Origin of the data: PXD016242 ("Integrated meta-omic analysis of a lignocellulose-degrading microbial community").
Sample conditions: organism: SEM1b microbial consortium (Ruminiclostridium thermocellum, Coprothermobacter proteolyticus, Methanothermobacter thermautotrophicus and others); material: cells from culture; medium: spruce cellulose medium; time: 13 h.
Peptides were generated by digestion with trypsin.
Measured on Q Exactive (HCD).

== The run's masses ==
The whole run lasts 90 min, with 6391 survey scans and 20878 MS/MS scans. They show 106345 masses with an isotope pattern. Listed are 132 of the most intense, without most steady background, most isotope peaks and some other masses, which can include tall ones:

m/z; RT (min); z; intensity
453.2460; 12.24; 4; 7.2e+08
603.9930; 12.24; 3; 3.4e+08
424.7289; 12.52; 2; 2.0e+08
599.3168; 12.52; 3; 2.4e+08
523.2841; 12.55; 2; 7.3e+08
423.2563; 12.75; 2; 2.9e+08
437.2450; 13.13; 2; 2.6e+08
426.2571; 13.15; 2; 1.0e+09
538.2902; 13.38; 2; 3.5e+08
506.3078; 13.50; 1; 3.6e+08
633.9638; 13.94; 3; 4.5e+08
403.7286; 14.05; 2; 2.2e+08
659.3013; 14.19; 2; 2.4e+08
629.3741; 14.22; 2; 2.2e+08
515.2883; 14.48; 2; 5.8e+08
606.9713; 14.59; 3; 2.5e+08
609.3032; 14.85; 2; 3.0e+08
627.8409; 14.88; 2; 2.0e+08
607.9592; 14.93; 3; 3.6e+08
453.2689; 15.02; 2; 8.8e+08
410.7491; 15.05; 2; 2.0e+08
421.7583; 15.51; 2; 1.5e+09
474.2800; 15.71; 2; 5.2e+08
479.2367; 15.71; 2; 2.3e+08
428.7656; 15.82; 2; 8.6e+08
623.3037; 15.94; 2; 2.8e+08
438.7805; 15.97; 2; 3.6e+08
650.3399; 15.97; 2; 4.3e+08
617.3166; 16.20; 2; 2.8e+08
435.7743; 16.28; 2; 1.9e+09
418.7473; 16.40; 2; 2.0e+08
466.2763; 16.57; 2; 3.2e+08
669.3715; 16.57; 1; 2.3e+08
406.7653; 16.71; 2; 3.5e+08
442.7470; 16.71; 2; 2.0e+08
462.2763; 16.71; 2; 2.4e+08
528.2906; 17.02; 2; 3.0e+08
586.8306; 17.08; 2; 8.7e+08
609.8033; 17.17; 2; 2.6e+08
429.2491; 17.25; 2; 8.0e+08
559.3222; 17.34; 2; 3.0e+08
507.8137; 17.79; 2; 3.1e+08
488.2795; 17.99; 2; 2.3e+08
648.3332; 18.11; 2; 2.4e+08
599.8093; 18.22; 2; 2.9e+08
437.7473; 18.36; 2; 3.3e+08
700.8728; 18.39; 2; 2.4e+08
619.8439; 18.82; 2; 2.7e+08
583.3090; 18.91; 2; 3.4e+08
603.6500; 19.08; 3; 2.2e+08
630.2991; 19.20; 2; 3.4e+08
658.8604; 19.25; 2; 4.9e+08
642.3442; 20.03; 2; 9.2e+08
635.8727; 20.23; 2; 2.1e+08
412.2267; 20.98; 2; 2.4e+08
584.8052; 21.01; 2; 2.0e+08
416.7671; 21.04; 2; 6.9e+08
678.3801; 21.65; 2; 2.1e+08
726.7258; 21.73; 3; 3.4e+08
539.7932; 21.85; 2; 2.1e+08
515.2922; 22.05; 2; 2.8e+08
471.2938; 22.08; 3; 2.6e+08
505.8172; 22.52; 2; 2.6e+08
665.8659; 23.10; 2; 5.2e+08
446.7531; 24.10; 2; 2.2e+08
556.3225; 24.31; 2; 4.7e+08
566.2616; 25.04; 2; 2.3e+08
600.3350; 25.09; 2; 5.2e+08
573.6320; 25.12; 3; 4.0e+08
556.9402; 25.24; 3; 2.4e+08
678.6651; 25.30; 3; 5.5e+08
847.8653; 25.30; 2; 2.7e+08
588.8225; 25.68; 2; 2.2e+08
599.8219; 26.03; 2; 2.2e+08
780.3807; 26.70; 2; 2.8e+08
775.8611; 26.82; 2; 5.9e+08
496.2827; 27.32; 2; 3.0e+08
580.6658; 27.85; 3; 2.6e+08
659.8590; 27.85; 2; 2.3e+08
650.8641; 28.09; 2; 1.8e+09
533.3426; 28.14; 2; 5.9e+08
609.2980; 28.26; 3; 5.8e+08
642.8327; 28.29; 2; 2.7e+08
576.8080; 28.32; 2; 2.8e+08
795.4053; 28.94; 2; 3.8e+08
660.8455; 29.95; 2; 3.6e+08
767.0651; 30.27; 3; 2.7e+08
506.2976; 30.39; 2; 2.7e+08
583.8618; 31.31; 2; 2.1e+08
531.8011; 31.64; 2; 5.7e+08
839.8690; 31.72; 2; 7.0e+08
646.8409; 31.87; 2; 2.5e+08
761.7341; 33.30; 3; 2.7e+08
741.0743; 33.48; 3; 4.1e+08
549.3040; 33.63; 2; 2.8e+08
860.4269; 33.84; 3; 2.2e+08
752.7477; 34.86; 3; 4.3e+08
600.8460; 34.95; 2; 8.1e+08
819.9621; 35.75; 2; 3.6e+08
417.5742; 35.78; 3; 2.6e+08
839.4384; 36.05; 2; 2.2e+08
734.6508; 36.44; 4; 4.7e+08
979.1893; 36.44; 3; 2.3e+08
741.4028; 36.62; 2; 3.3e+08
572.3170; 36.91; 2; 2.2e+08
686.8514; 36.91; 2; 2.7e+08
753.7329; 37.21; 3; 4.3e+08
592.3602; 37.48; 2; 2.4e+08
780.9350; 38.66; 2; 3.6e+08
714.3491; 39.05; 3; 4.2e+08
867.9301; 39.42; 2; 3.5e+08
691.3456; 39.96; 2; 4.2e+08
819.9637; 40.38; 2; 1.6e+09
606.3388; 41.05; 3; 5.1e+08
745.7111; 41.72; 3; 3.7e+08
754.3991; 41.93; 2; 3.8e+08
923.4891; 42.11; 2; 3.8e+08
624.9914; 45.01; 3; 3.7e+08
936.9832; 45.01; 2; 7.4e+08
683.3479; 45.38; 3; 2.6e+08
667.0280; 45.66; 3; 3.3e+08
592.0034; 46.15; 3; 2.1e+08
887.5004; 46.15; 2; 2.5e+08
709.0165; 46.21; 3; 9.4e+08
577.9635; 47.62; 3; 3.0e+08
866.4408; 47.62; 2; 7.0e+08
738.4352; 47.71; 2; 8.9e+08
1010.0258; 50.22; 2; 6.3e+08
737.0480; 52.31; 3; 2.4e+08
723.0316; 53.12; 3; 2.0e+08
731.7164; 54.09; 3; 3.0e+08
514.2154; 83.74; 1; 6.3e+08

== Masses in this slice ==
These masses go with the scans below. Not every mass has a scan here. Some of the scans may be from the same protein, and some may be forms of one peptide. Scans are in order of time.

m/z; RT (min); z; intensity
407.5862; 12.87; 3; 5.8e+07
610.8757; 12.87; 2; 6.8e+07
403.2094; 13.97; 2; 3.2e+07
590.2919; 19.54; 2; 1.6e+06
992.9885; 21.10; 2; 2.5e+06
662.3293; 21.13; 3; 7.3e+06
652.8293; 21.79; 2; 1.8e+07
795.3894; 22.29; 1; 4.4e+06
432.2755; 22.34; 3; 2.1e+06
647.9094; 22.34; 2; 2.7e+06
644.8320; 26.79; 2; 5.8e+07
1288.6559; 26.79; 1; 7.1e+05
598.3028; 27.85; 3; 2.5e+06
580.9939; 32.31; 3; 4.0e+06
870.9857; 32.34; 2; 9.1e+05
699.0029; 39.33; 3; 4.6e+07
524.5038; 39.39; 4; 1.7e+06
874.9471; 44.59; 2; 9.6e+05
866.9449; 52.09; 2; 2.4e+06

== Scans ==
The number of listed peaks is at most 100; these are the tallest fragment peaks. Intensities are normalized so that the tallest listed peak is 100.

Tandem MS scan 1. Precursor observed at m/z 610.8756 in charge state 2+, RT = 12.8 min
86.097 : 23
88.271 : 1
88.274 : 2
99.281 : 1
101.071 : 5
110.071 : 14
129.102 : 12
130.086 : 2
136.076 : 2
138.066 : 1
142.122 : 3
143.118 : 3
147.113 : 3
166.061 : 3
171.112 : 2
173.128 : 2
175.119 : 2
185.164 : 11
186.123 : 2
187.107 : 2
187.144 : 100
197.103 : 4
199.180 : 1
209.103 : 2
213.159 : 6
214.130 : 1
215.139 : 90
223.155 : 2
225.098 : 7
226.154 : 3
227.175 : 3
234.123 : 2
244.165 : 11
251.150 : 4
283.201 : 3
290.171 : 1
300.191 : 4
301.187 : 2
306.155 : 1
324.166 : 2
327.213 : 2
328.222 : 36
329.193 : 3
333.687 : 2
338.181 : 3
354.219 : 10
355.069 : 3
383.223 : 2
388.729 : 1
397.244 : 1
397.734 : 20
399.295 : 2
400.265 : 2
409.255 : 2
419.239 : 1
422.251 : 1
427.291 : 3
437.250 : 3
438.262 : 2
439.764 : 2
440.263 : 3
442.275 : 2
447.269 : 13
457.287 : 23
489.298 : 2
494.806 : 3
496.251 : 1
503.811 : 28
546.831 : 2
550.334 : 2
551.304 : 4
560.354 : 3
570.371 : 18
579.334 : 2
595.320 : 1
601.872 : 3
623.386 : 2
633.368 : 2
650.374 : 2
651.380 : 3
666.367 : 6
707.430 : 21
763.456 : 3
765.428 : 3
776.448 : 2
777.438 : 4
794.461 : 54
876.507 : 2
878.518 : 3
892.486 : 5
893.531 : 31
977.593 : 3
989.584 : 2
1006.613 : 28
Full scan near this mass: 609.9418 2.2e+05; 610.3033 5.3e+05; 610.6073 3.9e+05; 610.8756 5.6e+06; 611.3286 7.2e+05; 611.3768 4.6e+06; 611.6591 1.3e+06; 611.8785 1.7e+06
Shortlist: {"TILVSHLGRPK": "99%"}
Source protein: Phosphoglycerate kinase (pgk, A3DBQ0, Acetivibrio thermocellus)
Peaks accounted for: 86.097 immonium L/I | 110.071 immonium H | 129.102 y1-H2O+ | 130.086 y1-NH3+ | 143.118 internal-LG-CO | 147.113 y1+ | 171.112 internal-LG | 185.164 internal-LV-CO | 187.107 internal-VS | 187.144 a2+ | 197.103 internal-SH-CO | 199.180 internal-IL-CO | 213.159 internal-LV | 214.130 internal-GR | 215.139 b2+ | 223.155 internal-HL-CO | 225.098 internal-SH | 226.154 y2-H2O+ | 227.175 internal-IL | 244.165 y2+ | 251.150 internal-HL | 300.191 internal-LVS | 306.155 internal-VSH-H2O | 324.166 internal-VSH | 327.213 internal-LGR | 328.222 b3+ | 338.181 internal-SHL | 354.219 y6++ | 388.729 y7-H2O++ | 397.734 y7++ | 399.295 a4+ | 400.265 y3+ | 427.291 b4+ | 437.250 internal-LVSH | 438.262 y8-H2O++ | 440.263 y4-NH3+ | 447.269 y8++ | 457.287 y4+ | 489.298 b9++ | 494.806 y9-H2O++ | 503.811 y9++ | 560.354 y10++ | 570.371 y5+ | 601.872 precursor-H2O++ | 623.386 a6+ | 633.368 b6-H2O+ | 651.380 b6+ | 707.430 y6+ | 776.448 y7-H2O+ | 777.438 y7-NH3+ | 794.461 y7+ | 876.507 y8-NH3+ | 893.531 y8+ | 977.593 b9+ | 989.584 y9-NH3+ | 1006.613 y9+

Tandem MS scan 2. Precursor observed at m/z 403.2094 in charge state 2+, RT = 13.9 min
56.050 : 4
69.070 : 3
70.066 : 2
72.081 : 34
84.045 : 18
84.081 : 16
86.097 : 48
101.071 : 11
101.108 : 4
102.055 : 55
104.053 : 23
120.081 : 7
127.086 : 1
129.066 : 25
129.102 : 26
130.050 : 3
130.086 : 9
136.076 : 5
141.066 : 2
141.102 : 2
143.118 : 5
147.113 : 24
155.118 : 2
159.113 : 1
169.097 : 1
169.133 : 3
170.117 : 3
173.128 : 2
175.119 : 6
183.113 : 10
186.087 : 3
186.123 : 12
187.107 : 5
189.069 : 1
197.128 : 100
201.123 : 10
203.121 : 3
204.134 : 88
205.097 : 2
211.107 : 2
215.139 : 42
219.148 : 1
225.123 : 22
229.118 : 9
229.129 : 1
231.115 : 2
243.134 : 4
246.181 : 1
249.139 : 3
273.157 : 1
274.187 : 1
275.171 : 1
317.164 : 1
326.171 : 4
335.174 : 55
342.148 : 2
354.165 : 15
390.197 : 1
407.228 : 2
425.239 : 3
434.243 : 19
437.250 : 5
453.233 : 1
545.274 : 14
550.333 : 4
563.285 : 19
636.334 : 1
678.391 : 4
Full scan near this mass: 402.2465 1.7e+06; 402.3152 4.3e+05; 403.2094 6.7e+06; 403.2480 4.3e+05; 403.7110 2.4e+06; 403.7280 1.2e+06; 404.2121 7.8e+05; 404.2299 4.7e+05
Shortlist: {"EIEVMGK": "99%"}
Source protein: Phosphoglycerate kinase (pgk, A3DBQ0, Acetivibrio thermocellus)
Peaks accounted for: 72.081 immonium V | 84.045 immonium E-H2O | 84.081 immonium K-NH3 | 86.097 immonium L/I | 101.108 immonium K | 102.055 a1+ | 104.053 immonium M | 129.102 y1-H2O+ | 130.086 y1-NH3+ | 147.113 y1+ | 186.123 y2-H2O+ | 187.107 y2-NH3+ | 189.069 internal-MG | 201.123 internal-EV-CO | 203.121 internal-VM-CO | 204.134 y2+ | 211.107 internal-EV-H2O | 215.139 a2+ | 225.123 b2-H2O+ | 229.118 internal-EV | 231.115 internal-VM | 243.134 b2+ | 317.164 y3-H2O+ | 335.174 y3+ | 354.165 b3-H2O+ | 434.243 y4+ | 453.233 b4-H2O+ | 545.274 y5-H2O+ | 563.285 y5+

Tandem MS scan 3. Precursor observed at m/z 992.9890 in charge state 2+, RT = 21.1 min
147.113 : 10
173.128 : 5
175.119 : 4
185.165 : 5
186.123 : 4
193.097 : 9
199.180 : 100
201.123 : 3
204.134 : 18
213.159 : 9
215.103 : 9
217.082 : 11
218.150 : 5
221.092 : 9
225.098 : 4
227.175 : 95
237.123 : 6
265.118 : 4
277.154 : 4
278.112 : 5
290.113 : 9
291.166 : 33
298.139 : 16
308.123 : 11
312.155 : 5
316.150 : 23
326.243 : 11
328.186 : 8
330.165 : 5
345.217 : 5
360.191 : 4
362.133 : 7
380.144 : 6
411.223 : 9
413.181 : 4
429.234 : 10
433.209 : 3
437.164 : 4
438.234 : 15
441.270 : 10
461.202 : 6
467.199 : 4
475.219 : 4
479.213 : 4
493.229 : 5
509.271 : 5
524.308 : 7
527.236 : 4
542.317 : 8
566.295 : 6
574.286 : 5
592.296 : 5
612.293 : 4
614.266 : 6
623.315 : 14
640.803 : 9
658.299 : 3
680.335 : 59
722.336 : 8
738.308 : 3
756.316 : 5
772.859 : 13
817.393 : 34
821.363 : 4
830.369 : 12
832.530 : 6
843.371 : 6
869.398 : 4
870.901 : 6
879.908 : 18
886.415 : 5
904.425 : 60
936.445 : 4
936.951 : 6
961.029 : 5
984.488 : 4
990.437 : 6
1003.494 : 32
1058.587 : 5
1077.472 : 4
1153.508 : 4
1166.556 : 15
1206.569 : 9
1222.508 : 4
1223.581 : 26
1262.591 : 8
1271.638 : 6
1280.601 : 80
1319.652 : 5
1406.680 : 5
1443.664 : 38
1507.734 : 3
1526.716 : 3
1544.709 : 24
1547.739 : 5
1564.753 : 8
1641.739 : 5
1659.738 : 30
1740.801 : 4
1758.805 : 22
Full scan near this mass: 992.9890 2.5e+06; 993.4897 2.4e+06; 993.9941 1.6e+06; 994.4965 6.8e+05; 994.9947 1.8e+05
Shortlist: {"GYSIGTSLC(+57.02)EDDKVELAK": "90%"}
Source protein: Phosphoglycerate kinase (pgk, A3DBQ0, Acetivibrio thermocellus)
Peaks accounted for: 147.113 y1+ | 193.097 a2+ | 201.123 y2-NH3+ | 218.150 y2+ | 221.092 b2+ | 290.113 b3-H2O+ | 308.123 b3+ | 542.317 y5-NH3+ | 1206.569 y10+ | 1319.652 y11+ | 1406.680 y12+ | 1507.734 y13+ | 1564.753 y14+

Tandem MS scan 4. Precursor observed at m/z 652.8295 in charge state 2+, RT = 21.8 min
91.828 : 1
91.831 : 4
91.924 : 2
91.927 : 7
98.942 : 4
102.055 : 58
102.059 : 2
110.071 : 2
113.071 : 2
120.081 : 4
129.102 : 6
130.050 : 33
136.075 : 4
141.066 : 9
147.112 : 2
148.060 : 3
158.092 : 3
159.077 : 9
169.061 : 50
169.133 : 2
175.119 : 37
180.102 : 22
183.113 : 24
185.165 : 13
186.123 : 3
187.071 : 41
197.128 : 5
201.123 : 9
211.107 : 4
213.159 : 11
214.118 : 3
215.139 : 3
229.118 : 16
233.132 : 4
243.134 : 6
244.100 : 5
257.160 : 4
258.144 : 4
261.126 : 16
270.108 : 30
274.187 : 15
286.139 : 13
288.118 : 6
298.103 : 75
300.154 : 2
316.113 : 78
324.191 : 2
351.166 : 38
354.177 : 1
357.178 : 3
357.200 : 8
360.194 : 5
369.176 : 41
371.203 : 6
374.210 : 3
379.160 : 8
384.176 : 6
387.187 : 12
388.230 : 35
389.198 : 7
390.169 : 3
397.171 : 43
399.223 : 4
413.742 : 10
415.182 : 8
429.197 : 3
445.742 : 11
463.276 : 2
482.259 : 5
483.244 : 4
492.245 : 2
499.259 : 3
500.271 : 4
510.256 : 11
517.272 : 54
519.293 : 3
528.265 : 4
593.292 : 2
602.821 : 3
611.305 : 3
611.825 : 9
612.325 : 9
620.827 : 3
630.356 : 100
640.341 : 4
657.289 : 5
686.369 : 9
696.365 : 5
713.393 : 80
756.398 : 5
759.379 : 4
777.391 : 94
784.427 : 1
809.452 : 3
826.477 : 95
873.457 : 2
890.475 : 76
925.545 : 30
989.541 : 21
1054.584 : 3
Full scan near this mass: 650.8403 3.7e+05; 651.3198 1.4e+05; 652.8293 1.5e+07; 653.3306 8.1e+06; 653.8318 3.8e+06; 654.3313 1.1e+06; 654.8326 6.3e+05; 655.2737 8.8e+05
Shortlist: {"EGEVLM(+15.99)LENVR": "99%"}
Source protein: Phosphoglycerate kinase (pgk, A3DBQ0, Acetivibrio thermocellus)
Peaks accounted for: 102.055 a1+ | 158.092 y1-NH3+ | 159.077 a2+ | 169.061 b2-H2O+ | 175.119 y1+ | 185.165 internal-VL-CO | 186.123 internal-NV-CO | 187.071 b2+ | 201.123 internal-EV-CO | 211.107 internal-EV-H2O | 213.159 internal-VL | 214.118 internal-NV | 215.139 internal-LE-CO | 229.118 internal-EV | 233.132 internal-LM(+15.99)-CO | 243.134 internal-LE | 257.160 y2-NH3+ | 261.126 internal-LM(+15.99) | 274.187 y2+ | 286.139 internal-GEV | 288.118 a3+ | 298.103 b3-H2O+ | 316.113 b3+ | 357.178 internal-LEN | 357.200 y6-CH4SO++ | 360.194 internal-VLM(+15.99) | 371.203 y3-NH3+ | 374.210 internal-LM(+15.99)L | 387.187 a4+ | 388.230 y3+ | 389.198 y6++ | 390.169 internal-M(+15.99)LE | 397.171 b4-H2O+ | 399.223 internal-GEVL | 413.742 y7-CH4SO++ | 415.182 b4+ | 445.742 y7++ | 499.259 y4-H2O+ | 500.271 a5+ | 510.256 b5-H2O+ | 517.272 y4+ | 528.265 b5+ | 611.305 b6-CH4SO+ | 620.827 precursor-CH4SO++ | 630.356 y5+ | 657.289 b6-H2O+ | 713.393 y6-CH4SO+ | 759.379 y6-H2O+ | 777.391 y6+ | 826.477 y7-CH4SO+ | 890.475 y7+ | 925.545 y8-CH4SO+ | 989.541 y8+ | 1054.584 y9-CH4SO+

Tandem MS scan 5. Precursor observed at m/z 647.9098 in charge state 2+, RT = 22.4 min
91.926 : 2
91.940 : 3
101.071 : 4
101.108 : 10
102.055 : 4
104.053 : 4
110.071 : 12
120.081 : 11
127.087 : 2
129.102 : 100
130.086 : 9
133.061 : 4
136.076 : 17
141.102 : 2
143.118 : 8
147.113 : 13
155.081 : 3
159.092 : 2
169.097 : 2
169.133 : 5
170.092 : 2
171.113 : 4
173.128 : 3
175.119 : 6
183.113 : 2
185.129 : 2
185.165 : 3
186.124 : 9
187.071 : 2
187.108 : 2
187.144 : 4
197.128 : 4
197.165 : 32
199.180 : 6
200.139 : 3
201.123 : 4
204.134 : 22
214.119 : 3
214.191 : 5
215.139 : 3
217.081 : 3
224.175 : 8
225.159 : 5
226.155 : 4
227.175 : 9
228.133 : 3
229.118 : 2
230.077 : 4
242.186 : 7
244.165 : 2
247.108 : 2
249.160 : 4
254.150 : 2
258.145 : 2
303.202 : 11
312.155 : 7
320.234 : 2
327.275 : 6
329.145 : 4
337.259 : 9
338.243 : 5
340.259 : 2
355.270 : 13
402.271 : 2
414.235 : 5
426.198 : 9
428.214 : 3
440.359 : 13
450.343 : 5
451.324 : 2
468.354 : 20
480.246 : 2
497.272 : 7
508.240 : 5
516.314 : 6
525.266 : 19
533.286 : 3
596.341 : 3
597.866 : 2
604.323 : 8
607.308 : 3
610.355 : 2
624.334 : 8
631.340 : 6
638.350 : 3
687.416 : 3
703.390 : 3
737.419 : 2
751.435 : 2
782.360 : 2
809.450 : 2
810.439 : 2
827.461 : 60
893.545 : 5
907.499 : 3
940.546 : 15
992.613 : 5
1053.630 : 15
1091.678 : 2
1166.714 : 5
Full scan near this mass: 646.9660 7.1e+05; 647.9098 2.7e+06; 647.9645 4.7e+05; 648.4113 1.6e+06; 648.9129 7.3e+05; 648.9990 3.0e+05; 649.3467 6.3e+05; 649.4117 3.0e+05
Shortlist: {"KLLLPVDNVVGK": "99%"}
Source protein: Phosphoglycerate kinase (pgk, A3DBQ0, Acetivibrio thermocellus)
Peaks accounted for: 101.108 a1+ | 129.102 y1-H2O+ | 130.086 y1-NH3+ | 147.113 y1+ | 186.124 y2-H2O+ | 187.108 y2-NH3+ | 204.134 y2+ | 214.191 a2+ | 224.175 b2-H2O+ | 225.159 b2-NH3+ | 242.186 b2+ | 303.202 y3+ | 312.155 internal-PVD | 327.275 a3+ | 329.145 internal-VDN | 337.259 b3-H2O+ | 338.243 b3-NH3+ | 340.259 internal-LLL | 355.270 b3+ | 402.271 y4+ | 414.235 y8++ | 426.198 internal-PVDN | 428.214 internal-VDNV | 440.359 a4+ | 450.343 b4-H2O+ | 451.324 b4-NH3+ | 468.354 b4+ | 516.314 y5+ | 525.266 internal-PVDNV | 624.334 internal-PVDNVV | 631.340 y6+ | 809.450 y8-H2O+ | 810.439 y8-NH3+ | 827.461 y8+ | 893.545 b8+ | 940.546 y9+ | 992.613 b9+ | 1053.630 y10+ | 1091.678 b10+ | 1166.714 y11+

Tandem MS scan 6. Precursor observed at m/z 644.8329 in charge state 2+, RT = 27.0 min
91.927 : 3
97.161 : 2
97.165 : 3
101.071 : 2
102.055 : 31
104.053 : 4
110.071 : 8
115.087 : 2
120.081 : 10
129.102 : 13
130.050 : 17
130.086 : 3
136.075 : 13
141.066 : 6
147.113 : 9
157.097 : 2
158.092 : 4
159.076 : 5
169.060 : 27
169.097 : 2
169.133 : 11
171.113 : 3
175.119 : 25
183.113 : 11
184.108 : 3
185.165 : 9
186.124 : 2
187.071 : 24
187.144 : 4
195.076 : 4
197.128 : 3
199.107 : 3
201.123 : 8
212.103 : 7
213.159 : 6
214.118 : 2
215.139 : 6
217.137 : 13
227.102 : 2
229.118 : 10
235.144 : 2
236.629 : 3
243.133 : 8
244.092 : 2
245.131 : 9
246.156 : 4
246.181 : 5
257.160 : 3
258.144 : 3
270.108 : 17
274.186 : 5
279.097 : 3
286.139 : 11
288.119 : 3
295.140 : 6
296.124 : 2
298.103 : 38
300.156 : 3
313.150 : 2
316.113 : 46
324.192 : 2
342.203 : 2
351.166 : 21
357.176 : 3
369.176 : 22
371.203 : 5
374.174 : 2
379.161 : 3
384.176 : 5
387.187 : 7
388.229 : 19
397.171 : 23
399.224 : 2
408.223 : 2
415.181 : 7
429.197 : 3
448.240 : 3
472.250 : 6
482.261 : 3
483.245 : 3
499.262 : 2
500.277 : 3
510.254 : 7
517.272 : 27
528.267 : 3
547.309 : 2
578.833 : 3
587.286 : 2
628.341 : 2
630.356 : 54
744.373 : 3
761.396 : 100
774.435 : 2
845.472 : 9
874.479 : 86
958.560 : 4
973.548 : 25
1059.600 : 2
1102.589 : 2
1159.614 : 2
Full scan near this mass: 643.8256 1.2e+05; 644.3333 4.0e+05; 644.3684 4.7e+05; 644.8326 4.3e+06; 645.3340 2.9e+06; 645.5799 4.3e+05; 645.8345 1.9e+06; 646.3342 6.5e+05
Relative to scan 4, this peptide measures about 15.99 Da lighter. Shared peaks include scan 4's b3+, b4+, b5+, y1+, y2+, y3+, y4+ and y5+. Shifted by that mass: scan 4's y6+ to 761.396, y7+ to 874.479, y8+ to 973.548.
Shortlist: {"EGEVLMLENVR": "99%"}
Source protein: Phosphoglycerate kinase (pgk, A3DBQ0, Acetivibrio thermocellus)
Peaks accounted for: 102.055 a1+ | 104.053 immonium M | 158.092 y1-NH3+ | 159.076 a2+ | 169.060 b2-H2O+ | 175.119 y1+ | 185.165 internal-VL-CO | 186.124 internal-NV-CO | 187.071 b2+ | 201.123 internal-EV-CO | 213.159 internal-VL | 214.118 internal-NV | 215.139 internal-LE-CO | 217.137 internal-LM-CO | 229.118 internal-EV | 243.133 internal-LE | 244.092 internal-EN | 245.131 internal-LM | 257.160 y2-NH3+ | 274.186 y2+ | 286.139 internal-GEV | 288.119 a3+ | 298.103 b3-H2O+ | 316.113 b3+ | 324.192 internal-EVL-H2O | 342.203 internal-EVL | 357.176 internal-LEN | 371.203 y3-NH3+ | 374.174 internal-MLE | 387.187 a4+ | 388.229 y3+ | 397.171 b4-H2O+ | 399.224 internal-GEVL | 415.181 b4+ | 499.262 y4-H2O+ | 510.254 b5-H2O+ | 517.272 y4+ | 528.267 b5+ | 630.356 y5+ | 744.373 y6-NH3+ | 761.396 y6+ | 874.479 y7+ | 973.548 y8+ | 1102.589 y9+ | 1159.614 y10+

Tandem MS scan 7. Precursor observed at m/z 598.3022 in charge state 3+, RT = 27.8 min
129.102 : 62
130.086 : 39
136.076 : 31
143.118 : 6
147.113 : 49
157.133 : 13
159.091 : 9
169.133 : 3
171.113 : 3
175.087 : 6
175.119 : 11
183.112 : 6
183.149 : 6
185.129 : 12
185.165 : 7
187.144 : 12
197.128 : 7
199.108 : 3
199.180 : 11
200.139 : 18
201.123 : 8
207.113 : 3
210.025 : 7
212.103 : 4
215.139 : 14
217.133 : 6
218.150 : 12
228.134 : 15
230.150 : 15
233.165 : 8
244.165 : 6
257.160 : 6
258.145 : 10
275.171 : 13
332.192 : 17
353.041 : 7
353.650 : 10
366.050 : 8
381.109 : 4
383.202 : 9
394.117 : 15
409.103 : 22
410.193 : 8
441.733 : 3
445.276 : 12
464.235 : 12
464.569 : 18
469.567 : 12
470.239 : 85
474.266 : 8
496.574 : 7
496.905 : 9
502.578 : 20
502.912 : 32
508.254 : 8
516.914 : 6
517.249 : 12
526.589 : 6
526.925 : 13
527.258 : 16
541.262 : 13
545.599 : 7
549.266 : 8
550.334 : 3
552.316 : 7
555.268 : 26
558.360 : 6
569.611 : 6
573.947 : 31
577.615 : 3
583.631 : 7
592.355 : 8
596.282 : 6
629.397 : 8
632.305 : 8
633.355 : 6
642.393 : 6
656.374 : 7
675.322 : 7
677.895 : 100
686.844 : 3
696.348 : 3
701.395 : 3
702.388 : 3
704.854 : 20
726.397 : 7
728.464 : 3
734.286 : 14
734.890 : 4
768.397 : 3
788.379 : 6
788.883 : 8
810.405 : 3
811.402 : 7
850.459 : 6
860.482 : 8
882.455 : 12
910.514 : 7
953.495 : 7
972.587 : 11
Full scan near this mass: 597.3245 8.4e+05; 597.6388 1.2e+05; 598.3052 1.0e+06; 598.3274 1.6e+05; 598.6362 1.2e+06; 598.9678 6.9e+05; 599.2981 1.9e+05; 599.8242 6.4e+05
Shortlist: {"ALSNPERPFVAILGGAK with an iron(III) ion in place of three protons (+52.911 Da) (unlocalised)": "90%"}
Source protein: Phosphoglycerate kinase (pgk, A3DBQ0, Acetivibrio thermocellus)
Peaks accounted for: 129.102 y1-H2O+ | 130.086 y1-NH3+ | 147.113 y1+ | 157.133 a2+ | 185.129 b2+ | 200.139 y2-H2O+ | 201.123 y2-NH3+ | 218.150 y2+ | 244.165 a3+ | 257.160 y3-H2O+ | 258.145 y3-NH3+ | 275.171 y3+ | 332.192 y4+ | 445.276 y5+ | 558.360 y6+ | 629.397 y7+ | 728.464 y8+ | 788.379 b15++ | 788.883 b15++ iso1 | 972.587 y10+

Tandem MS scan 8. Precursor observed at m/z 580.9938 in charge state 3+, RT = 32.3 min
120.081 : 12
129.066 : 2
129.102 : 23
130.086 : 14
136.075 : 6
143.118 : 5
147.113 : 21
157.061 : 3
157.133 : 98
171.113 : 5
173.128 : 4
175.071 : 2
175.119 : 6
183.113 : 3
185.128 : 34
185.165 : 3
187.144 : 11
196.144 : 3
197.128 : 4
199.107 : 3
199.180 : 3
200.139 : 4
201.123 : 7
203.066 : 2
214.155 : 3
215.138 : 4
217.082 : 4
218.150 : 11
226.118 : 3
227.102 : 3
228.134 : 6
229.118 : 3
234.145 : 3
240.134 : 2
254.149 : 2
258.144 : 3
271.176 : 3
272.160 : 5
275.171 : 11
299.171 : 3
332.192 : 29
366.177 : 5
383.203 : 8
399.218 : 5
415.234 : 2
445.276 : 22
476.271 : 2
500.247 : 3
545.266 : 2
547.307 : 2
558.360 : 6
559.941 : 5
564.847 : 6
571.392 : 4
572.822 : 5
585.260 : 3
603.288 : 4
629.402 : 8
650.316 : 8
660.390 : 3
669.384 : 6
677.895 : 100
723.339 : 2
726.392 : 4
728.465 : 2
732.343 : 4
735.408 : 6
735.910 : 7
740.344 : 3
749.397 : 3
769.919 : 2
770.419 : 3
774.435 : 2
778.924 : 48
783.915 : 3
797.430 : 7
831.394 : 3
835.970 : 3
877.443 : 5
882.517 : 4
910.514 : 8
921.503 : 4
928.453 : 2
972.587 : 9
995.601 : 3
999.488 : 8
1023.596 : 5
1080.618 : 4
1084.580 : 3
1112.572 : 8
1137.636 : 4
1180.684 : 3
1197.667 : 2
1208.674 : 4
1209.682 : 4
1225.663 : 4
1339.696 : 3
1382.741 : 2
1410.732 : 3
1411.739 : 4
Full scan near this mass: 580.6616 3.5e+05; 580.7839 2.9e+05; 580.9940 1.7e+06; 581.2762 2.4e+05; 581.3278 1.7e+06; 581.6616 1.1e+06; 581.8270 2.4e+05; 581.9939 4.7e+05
Relative to scan 7, this peptide measures about 51.93 Da lighter. Recurring here: that scan's y2+, y3+, y4+, y5+, y6+, y7+, y8+ and y10+.
Shortlist: {"ALSN(+0.98)PERPFVAILGGAK": "99%"}
Source protein: Phosphoglycerate kinase (pgk, A3DBQ0, Acetivibrio thermocellus)
Peaks accounted for: 120.081 immonium F | 129.066 internal-GA | 129.102 y1-H2O+ | 130.086 y1-NH3+ | 143.118 internal-VA-CO | 147.113 y1+ | 157.133 a2+ | 171.113 internal-VA | 175.071 internal-SN(+0.98)-CO | 185.128 b2+ | 199.107 internal-PE-CO | 200.139 y2-H2O+ | 201.123 y2-NH3+ | 203.066 internal-SN(+0.98) | 218.150 y2+ | 227.102 internal-PE | 228.134 internal-LGG | 254.149 b3-H2O+ | 258.144 y3-NH3+ | 272.160 b3+ | 275.171 y3+ | 299.171 internal-LGGA | 332.192 y4+ | 383.203 internal-PER | 415.234 internal-PFVA | 445.276 y5+ | 558.360 y6+ | 564.847 y11++ | 629.402 y7+ | 669.384 y13-NH3++ | 677.895 y13++ | 726.392 internal-PERPFV | 728.465 y8+ | 735.408 y14++ | 735.910 y14++ iso1 | 769.919 y15-H2O++ | 770.419 y15-H2O++ iso1 | 778.924 y15++ | 972.587 y10+ | 1084.580 a10+ | 1112.572 b10+

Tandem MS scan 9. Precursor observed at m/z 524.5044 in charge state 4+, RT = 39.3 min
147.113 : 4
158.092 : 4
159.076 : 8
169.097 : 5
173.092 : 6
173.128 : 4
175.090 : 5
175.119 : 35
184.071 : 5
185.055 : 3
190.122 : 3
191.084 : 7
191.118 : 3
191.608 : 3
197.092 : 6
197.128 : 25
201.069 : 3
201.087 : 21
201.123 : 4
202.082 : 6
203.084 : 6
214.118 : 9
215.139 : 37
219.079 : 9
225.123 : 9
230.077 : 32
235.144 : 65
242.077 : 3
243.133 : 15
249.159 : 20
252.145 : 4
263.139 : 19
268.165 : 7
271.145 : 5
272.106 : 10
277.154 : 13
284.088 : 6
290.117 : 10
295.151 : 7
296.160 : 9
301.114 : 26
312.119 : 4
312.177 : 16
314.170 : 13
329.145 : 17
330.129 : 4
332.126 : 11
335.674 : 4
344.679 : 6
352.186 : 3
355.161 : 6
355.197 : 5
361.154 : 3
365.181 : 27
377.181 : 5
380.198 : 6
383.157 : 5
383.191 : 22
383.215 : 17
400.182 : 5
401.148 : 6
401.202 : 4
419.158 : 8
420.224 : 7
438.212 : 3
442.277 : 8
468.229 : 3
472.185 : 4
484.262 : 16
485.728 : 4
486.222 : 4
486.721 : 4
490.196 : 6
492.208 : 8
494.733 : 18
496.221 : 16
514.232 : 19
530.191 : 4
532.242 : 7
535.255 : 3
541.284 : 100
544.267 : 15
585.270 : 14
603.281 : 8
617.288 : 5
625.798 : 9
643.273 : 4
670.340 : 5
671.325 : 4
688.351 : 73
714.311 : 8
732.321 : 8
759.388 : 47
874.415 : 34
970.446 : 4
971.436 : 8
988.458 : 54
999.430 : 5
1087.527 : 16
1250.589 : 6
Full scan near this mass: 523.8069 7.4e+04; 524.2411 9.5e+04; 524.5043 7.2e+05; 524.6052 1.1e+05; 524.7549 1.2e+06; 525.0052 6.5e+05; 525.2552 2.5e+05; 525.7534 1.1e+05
Shortlist: {"ELASMAEIYVNDAFGTAHR": "99%"}
Source protein: Phosphoglycerate kinase (pgk, A3DBQ0, Acetivibrio thermocellus)
Peaks accounted for: 158.092 y1-NH3+ | 159.076 internal-AS | 173.092 internal-TA | 175.090 internal-MA-CO | 175.119 y1+ | 191.084 internal-SM-CO | 201.069 internal-SM-H2O | 201.087 internal-AE | 202.082 internal-ND-CO | 203.084 internal-MA | 214.118 internal-VN | 215.139 a2+ | 219.079 internal-SM | 225.123 b2-H2O+ | 230.077 internal-ND | 235.144 internal-YV-CO | 243.133 b2+ | 249.159 internal-IY-CO | 263.139 internal-YV | 271.145 y5++ | 272.106 internal-ASM-H2O | 277.154 internal-IY | 290.117 internal-ASM | 295.151 y2-NH3+ | 296.160 b3-H2O+ | 301.114 internal-NDA | 312.177 y2+ | 314.170 b3+ | 329.145 internal-VND | 332.126 internal-MAE | 335.674 y6-H2O++ | 344.679 y6++ | 361.154 internal-ASMA | 377.181 internal-YVN | 380.198 y7++ | 383.191 b4-H2O+ | 383.215 y3+ | 400.182 internal-VNDA | 401.202 b4+ | 419.158 internal-SMAE | 484.262 y4+ | 485.728 y9-H2O++ | 486.222 y9-NH3++ | 486.721 y9-NH3++ iso1 | 492.208 internal-YVND | 494.733 y9++ | 514.232 b5-H2O+ | 532.242 b5+ | 541.284 y5+ | 544.267 y10++ | 585.270 b6-H2O+ | 603.281 b6+ | 617.288 y11-NH3++ | 625.798 y11++ | 670.340 y6-H2O+ | 671.325 y6-NH3+ | 688.351 y6+ | 714.311 b7-H2O+ | 732.321 b7+ | 759.388 y7+ | 874.415 y8+ | 970.446 y9-H2O+ | 971.436 y9-NH3+ | 988.458 y9+ | 1087.527 y10+ | 1250.589 y11+

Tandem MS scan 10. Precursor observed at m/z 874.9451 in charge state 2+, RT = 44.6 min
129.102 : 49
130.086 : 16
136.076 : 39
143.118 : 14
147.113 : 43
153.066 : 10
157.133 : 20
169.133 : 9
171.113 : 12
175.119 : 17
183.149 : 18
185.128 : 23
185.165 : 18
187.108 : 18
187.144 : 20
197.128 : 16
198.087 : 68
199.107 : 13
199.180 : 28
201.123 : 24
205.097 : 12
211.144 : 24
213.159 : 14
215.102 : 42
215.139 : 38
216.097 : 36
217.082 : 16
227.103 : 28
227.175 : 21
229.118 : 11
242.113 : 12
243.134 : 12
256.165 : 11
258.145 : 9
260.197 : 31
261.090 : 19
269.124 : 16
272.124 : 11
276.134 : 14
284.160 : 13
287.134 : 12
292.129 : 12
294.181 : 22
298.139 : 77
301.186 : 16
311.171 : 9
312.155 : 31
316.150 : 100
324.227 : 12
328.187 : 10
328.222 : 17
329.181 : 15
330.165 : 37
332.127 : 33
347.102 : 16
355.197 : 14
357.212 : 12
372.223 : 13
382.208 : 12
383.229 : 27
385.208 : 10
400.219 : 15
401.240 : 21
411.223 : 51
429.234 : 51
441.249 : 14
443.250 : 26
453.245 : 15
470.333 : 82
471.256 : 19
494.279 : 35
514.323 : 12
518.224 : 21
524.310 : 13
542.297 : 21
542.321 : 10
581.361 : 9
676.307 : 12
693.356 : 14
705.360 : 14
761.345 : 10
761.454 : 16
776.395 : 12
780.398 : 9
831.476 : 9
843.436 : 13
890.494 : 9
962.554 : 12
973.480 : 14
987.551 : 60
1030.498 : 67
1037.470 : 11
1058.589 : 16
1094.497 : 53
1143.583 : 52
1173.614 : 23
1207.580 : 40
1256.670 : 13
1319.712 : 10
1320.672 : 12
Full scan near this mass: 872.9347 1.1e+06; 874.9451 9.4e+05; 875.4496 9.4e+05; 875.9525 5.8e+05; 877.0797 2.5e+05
Shortlist: {"VDTLIIGGGM(+15.99)AYTFFK": "90%"}
Source protein: Phosphoglycerate kinase (pgk, A3DBQ0, Acetivibrio thermocellus)
Peaks accounted for: 129.102 y1-H2O+ | 130.086 y1-NH3+ | 136.076 immonium Y | 147.113 y1+ | 187.108 a2+ | 215.102 b2+ | 294.181 y2+ | 298.139 b3-H2O+ | 312.155 internal-DTL-H2O | 316.150 b3+ | 328.222 internal-TLI | 330.165 internal-DTL | 401.240 a4+ | 411.223 b4-H2O+ | 429.234 b4+ | 441.249 y3+ | 443.250 internal-DTLI | 514.323 a5+ | 524.310 b5-H2O+ | 542.297 y4+ | 542.321 b5+ | 705.360 y5+ | 776.395 y6+ | 973.480 y9-CH4SO+ | 1030.498 y10-CH4SO+ | 1037.470 y9+ | 1094.497 y10+ | 1143.583 y11-CH4SO+ | 1256.670 y12-CH4SO+ | 1320.672 y12+

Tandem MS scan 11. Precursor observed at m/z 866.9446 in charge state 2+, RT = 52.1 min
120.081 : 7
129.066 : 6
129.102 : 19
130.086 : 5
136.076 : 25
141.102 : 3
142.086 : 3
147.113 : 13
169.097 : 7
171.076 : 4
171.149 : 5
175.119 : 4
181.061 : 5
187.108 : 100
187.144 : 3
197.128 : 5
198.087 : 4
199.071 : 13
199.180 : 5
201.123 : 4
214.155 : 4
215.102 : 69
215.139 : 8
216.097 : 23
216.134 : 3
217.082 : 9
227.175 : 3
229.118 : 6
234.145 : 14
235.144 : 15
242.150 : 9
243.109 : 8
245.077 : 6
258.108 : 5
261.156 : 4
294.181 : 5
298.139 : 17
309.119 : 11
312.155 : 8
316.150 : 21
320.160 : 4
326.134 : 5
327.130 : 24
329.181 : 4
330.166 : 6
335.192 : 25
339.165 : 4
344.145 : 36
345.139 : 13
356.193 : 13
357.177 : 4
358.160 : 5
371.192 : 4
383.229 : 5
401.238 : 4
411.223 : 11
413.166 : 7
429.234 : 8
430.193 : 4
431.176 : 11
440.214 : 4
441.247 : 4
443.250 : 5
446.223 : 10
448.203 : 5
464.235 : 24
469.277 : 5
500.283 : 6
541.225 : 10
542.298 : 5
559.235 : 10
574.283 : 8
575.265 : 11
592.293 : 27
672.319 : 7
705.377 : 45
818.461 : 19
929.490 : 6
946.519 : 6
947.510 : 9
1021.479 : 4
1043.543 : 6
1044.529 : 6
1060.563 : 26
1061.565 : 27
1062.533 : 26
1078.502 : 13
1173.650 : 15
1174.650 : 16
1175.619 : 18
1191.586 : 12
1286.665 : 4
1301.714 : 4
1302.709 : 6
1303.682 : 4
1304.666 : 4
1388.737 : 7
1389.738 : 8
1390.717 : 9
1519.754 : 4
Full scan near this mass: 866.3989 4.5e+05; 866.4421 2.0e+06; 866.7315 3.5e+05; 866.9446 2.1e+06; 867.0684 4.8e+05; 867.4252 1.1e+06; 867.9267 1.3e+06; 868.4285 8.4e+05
Shortlist: {"DVESQINQILQETSK isolated at M+1": "90%"}
Source protein: Extracellular solute-binding protein family 1 (Cthe_1020, A3DE73, Acetivibrio thermocellus)
Peaks accounted for: 129.102 y1-H2O+ | 130.086 y1-NH3+ | 147.113 y1+ | 187.108 a2+ | 198.087 internal-SQ-H2O | 199.071 internal-ES-H2O | 199.180 internal-IL-CO | 201.123 internal-VE-CO | 214.155 internal-QI-CO | 215.102 b2+ | 216.097 internal-SQ | 216.134 y2-H2O+ | 217.082 internal-ES | 227.175 internal-IL | 229.118 internal-VE | 234.145 y2+ | 242.150 internal-QI | 243.109 internal-NQ | 258.108 internal-QE | 316.150 a3+ | 326.134 b3-H2O+ | 327.130 internal-ESQ-H2O | 329.181 internal-SQI | 335.192 y3+ | 344.145 b3+ | 345.139 internal-ESQ | 356.193 internal-QIN | 371.192 internal-LQE | 413.166 b4-H2O+ | 431.176 b4+ | 446.223 y4-H2O+ | 464.235 y4+ | 469.277 internal-INQI | 541.225 b5-H2O+ | 559.235 b5+ | 574.283 y5-H2O+ | 575.265 y5-NH3+ | 592.293 y5+ | 672.319 b6+ | 705.377 y6+ | 818.461 y7+ | 929.490 y8-NH3+ | 946.519 y8+ | 1043.543 y9-NH3+ | 1060.563 y9+ | 1061.565 y9+ iso1 | 1173.650 y10+ | 1174.650 y10+ iso1 | 1301.714 y11+ | 1302.709 y11+ iso1 | 1388.737 y12+ | 1389.738 y12+ iso1
Probable co-eluting peptide: VDTLIIGGGMAYTFFK [z=2] - 294.181 y2+ | 429.234 b4+ | 441.247 y3+ | 542.298 y4+ | 1021.479 y9+ | 1078.502 y10+ | 1191.586 y11+ | 1304.666 y12+

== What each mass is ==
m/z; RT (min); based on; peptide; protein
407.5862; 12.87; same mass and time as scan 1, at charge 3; TILVSHLGRPK; pgk
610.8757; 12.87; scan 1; TILVSHLGRPK; pgk
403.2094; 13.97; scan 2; EIEVMGK; pgk
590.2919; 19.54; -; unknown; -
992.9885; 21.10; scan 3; GYSIGTSLC(+57.02)EDDKVELAK; pgk
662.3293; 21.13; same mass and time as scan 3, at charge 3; GYSIGTSLC(+57.02)EDDKVELAK; pgk
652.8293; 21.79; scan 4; EGEVLM(+15.99)LENVR; pgk
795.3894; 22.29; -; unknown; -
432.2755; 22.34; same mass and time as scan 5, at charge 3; KLLLPVDNVVGK; pgk
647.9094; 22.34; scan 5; KLLLPVDNVVGK; pgk
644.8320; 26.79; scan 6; EGEVLMLENVR; pgk
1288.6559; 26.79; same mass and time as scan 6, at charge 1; EGEVLMLENVR; pgk
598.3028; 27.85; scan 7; ALSNPERPFVAILGGAK with an iron(III) ion in place of three protons (+52.911 Da) (unlocalised); pgk
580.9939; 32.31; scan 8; ALSN(+0.98)PERPFVAILGGAK; pgk
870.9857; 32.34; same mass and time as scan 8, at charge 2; ALSN(+0.98)PERPFVAILGGAK; pgk
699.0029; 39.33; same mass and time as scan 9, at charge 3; ELASMAEIYVNDAFGTAHR; pgk
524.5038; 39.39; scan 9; ELASMAEIYVNDAFGTAHR; pgk
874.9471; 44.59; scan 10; VDTLIIGGGM(+15.99)AYTFFK; pgk
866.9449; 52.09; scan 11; DVESQINQILQETSK isolated at M+1; Extracellular solute-binding protein family 1 (A3DE73)

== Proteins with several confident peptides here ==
- Scans 1, 2, 3, 4, 5, 6, 7, 8, 9 and 10: 8 peptides of Phosphoglycerate kinase (pgk, A3DBQ0, Acetivibrio thermocellus). These scans cover residues 58-68, 112-122, 137-155, 178-201, 216-231, 234-251 and 263-274 of its 397 residues.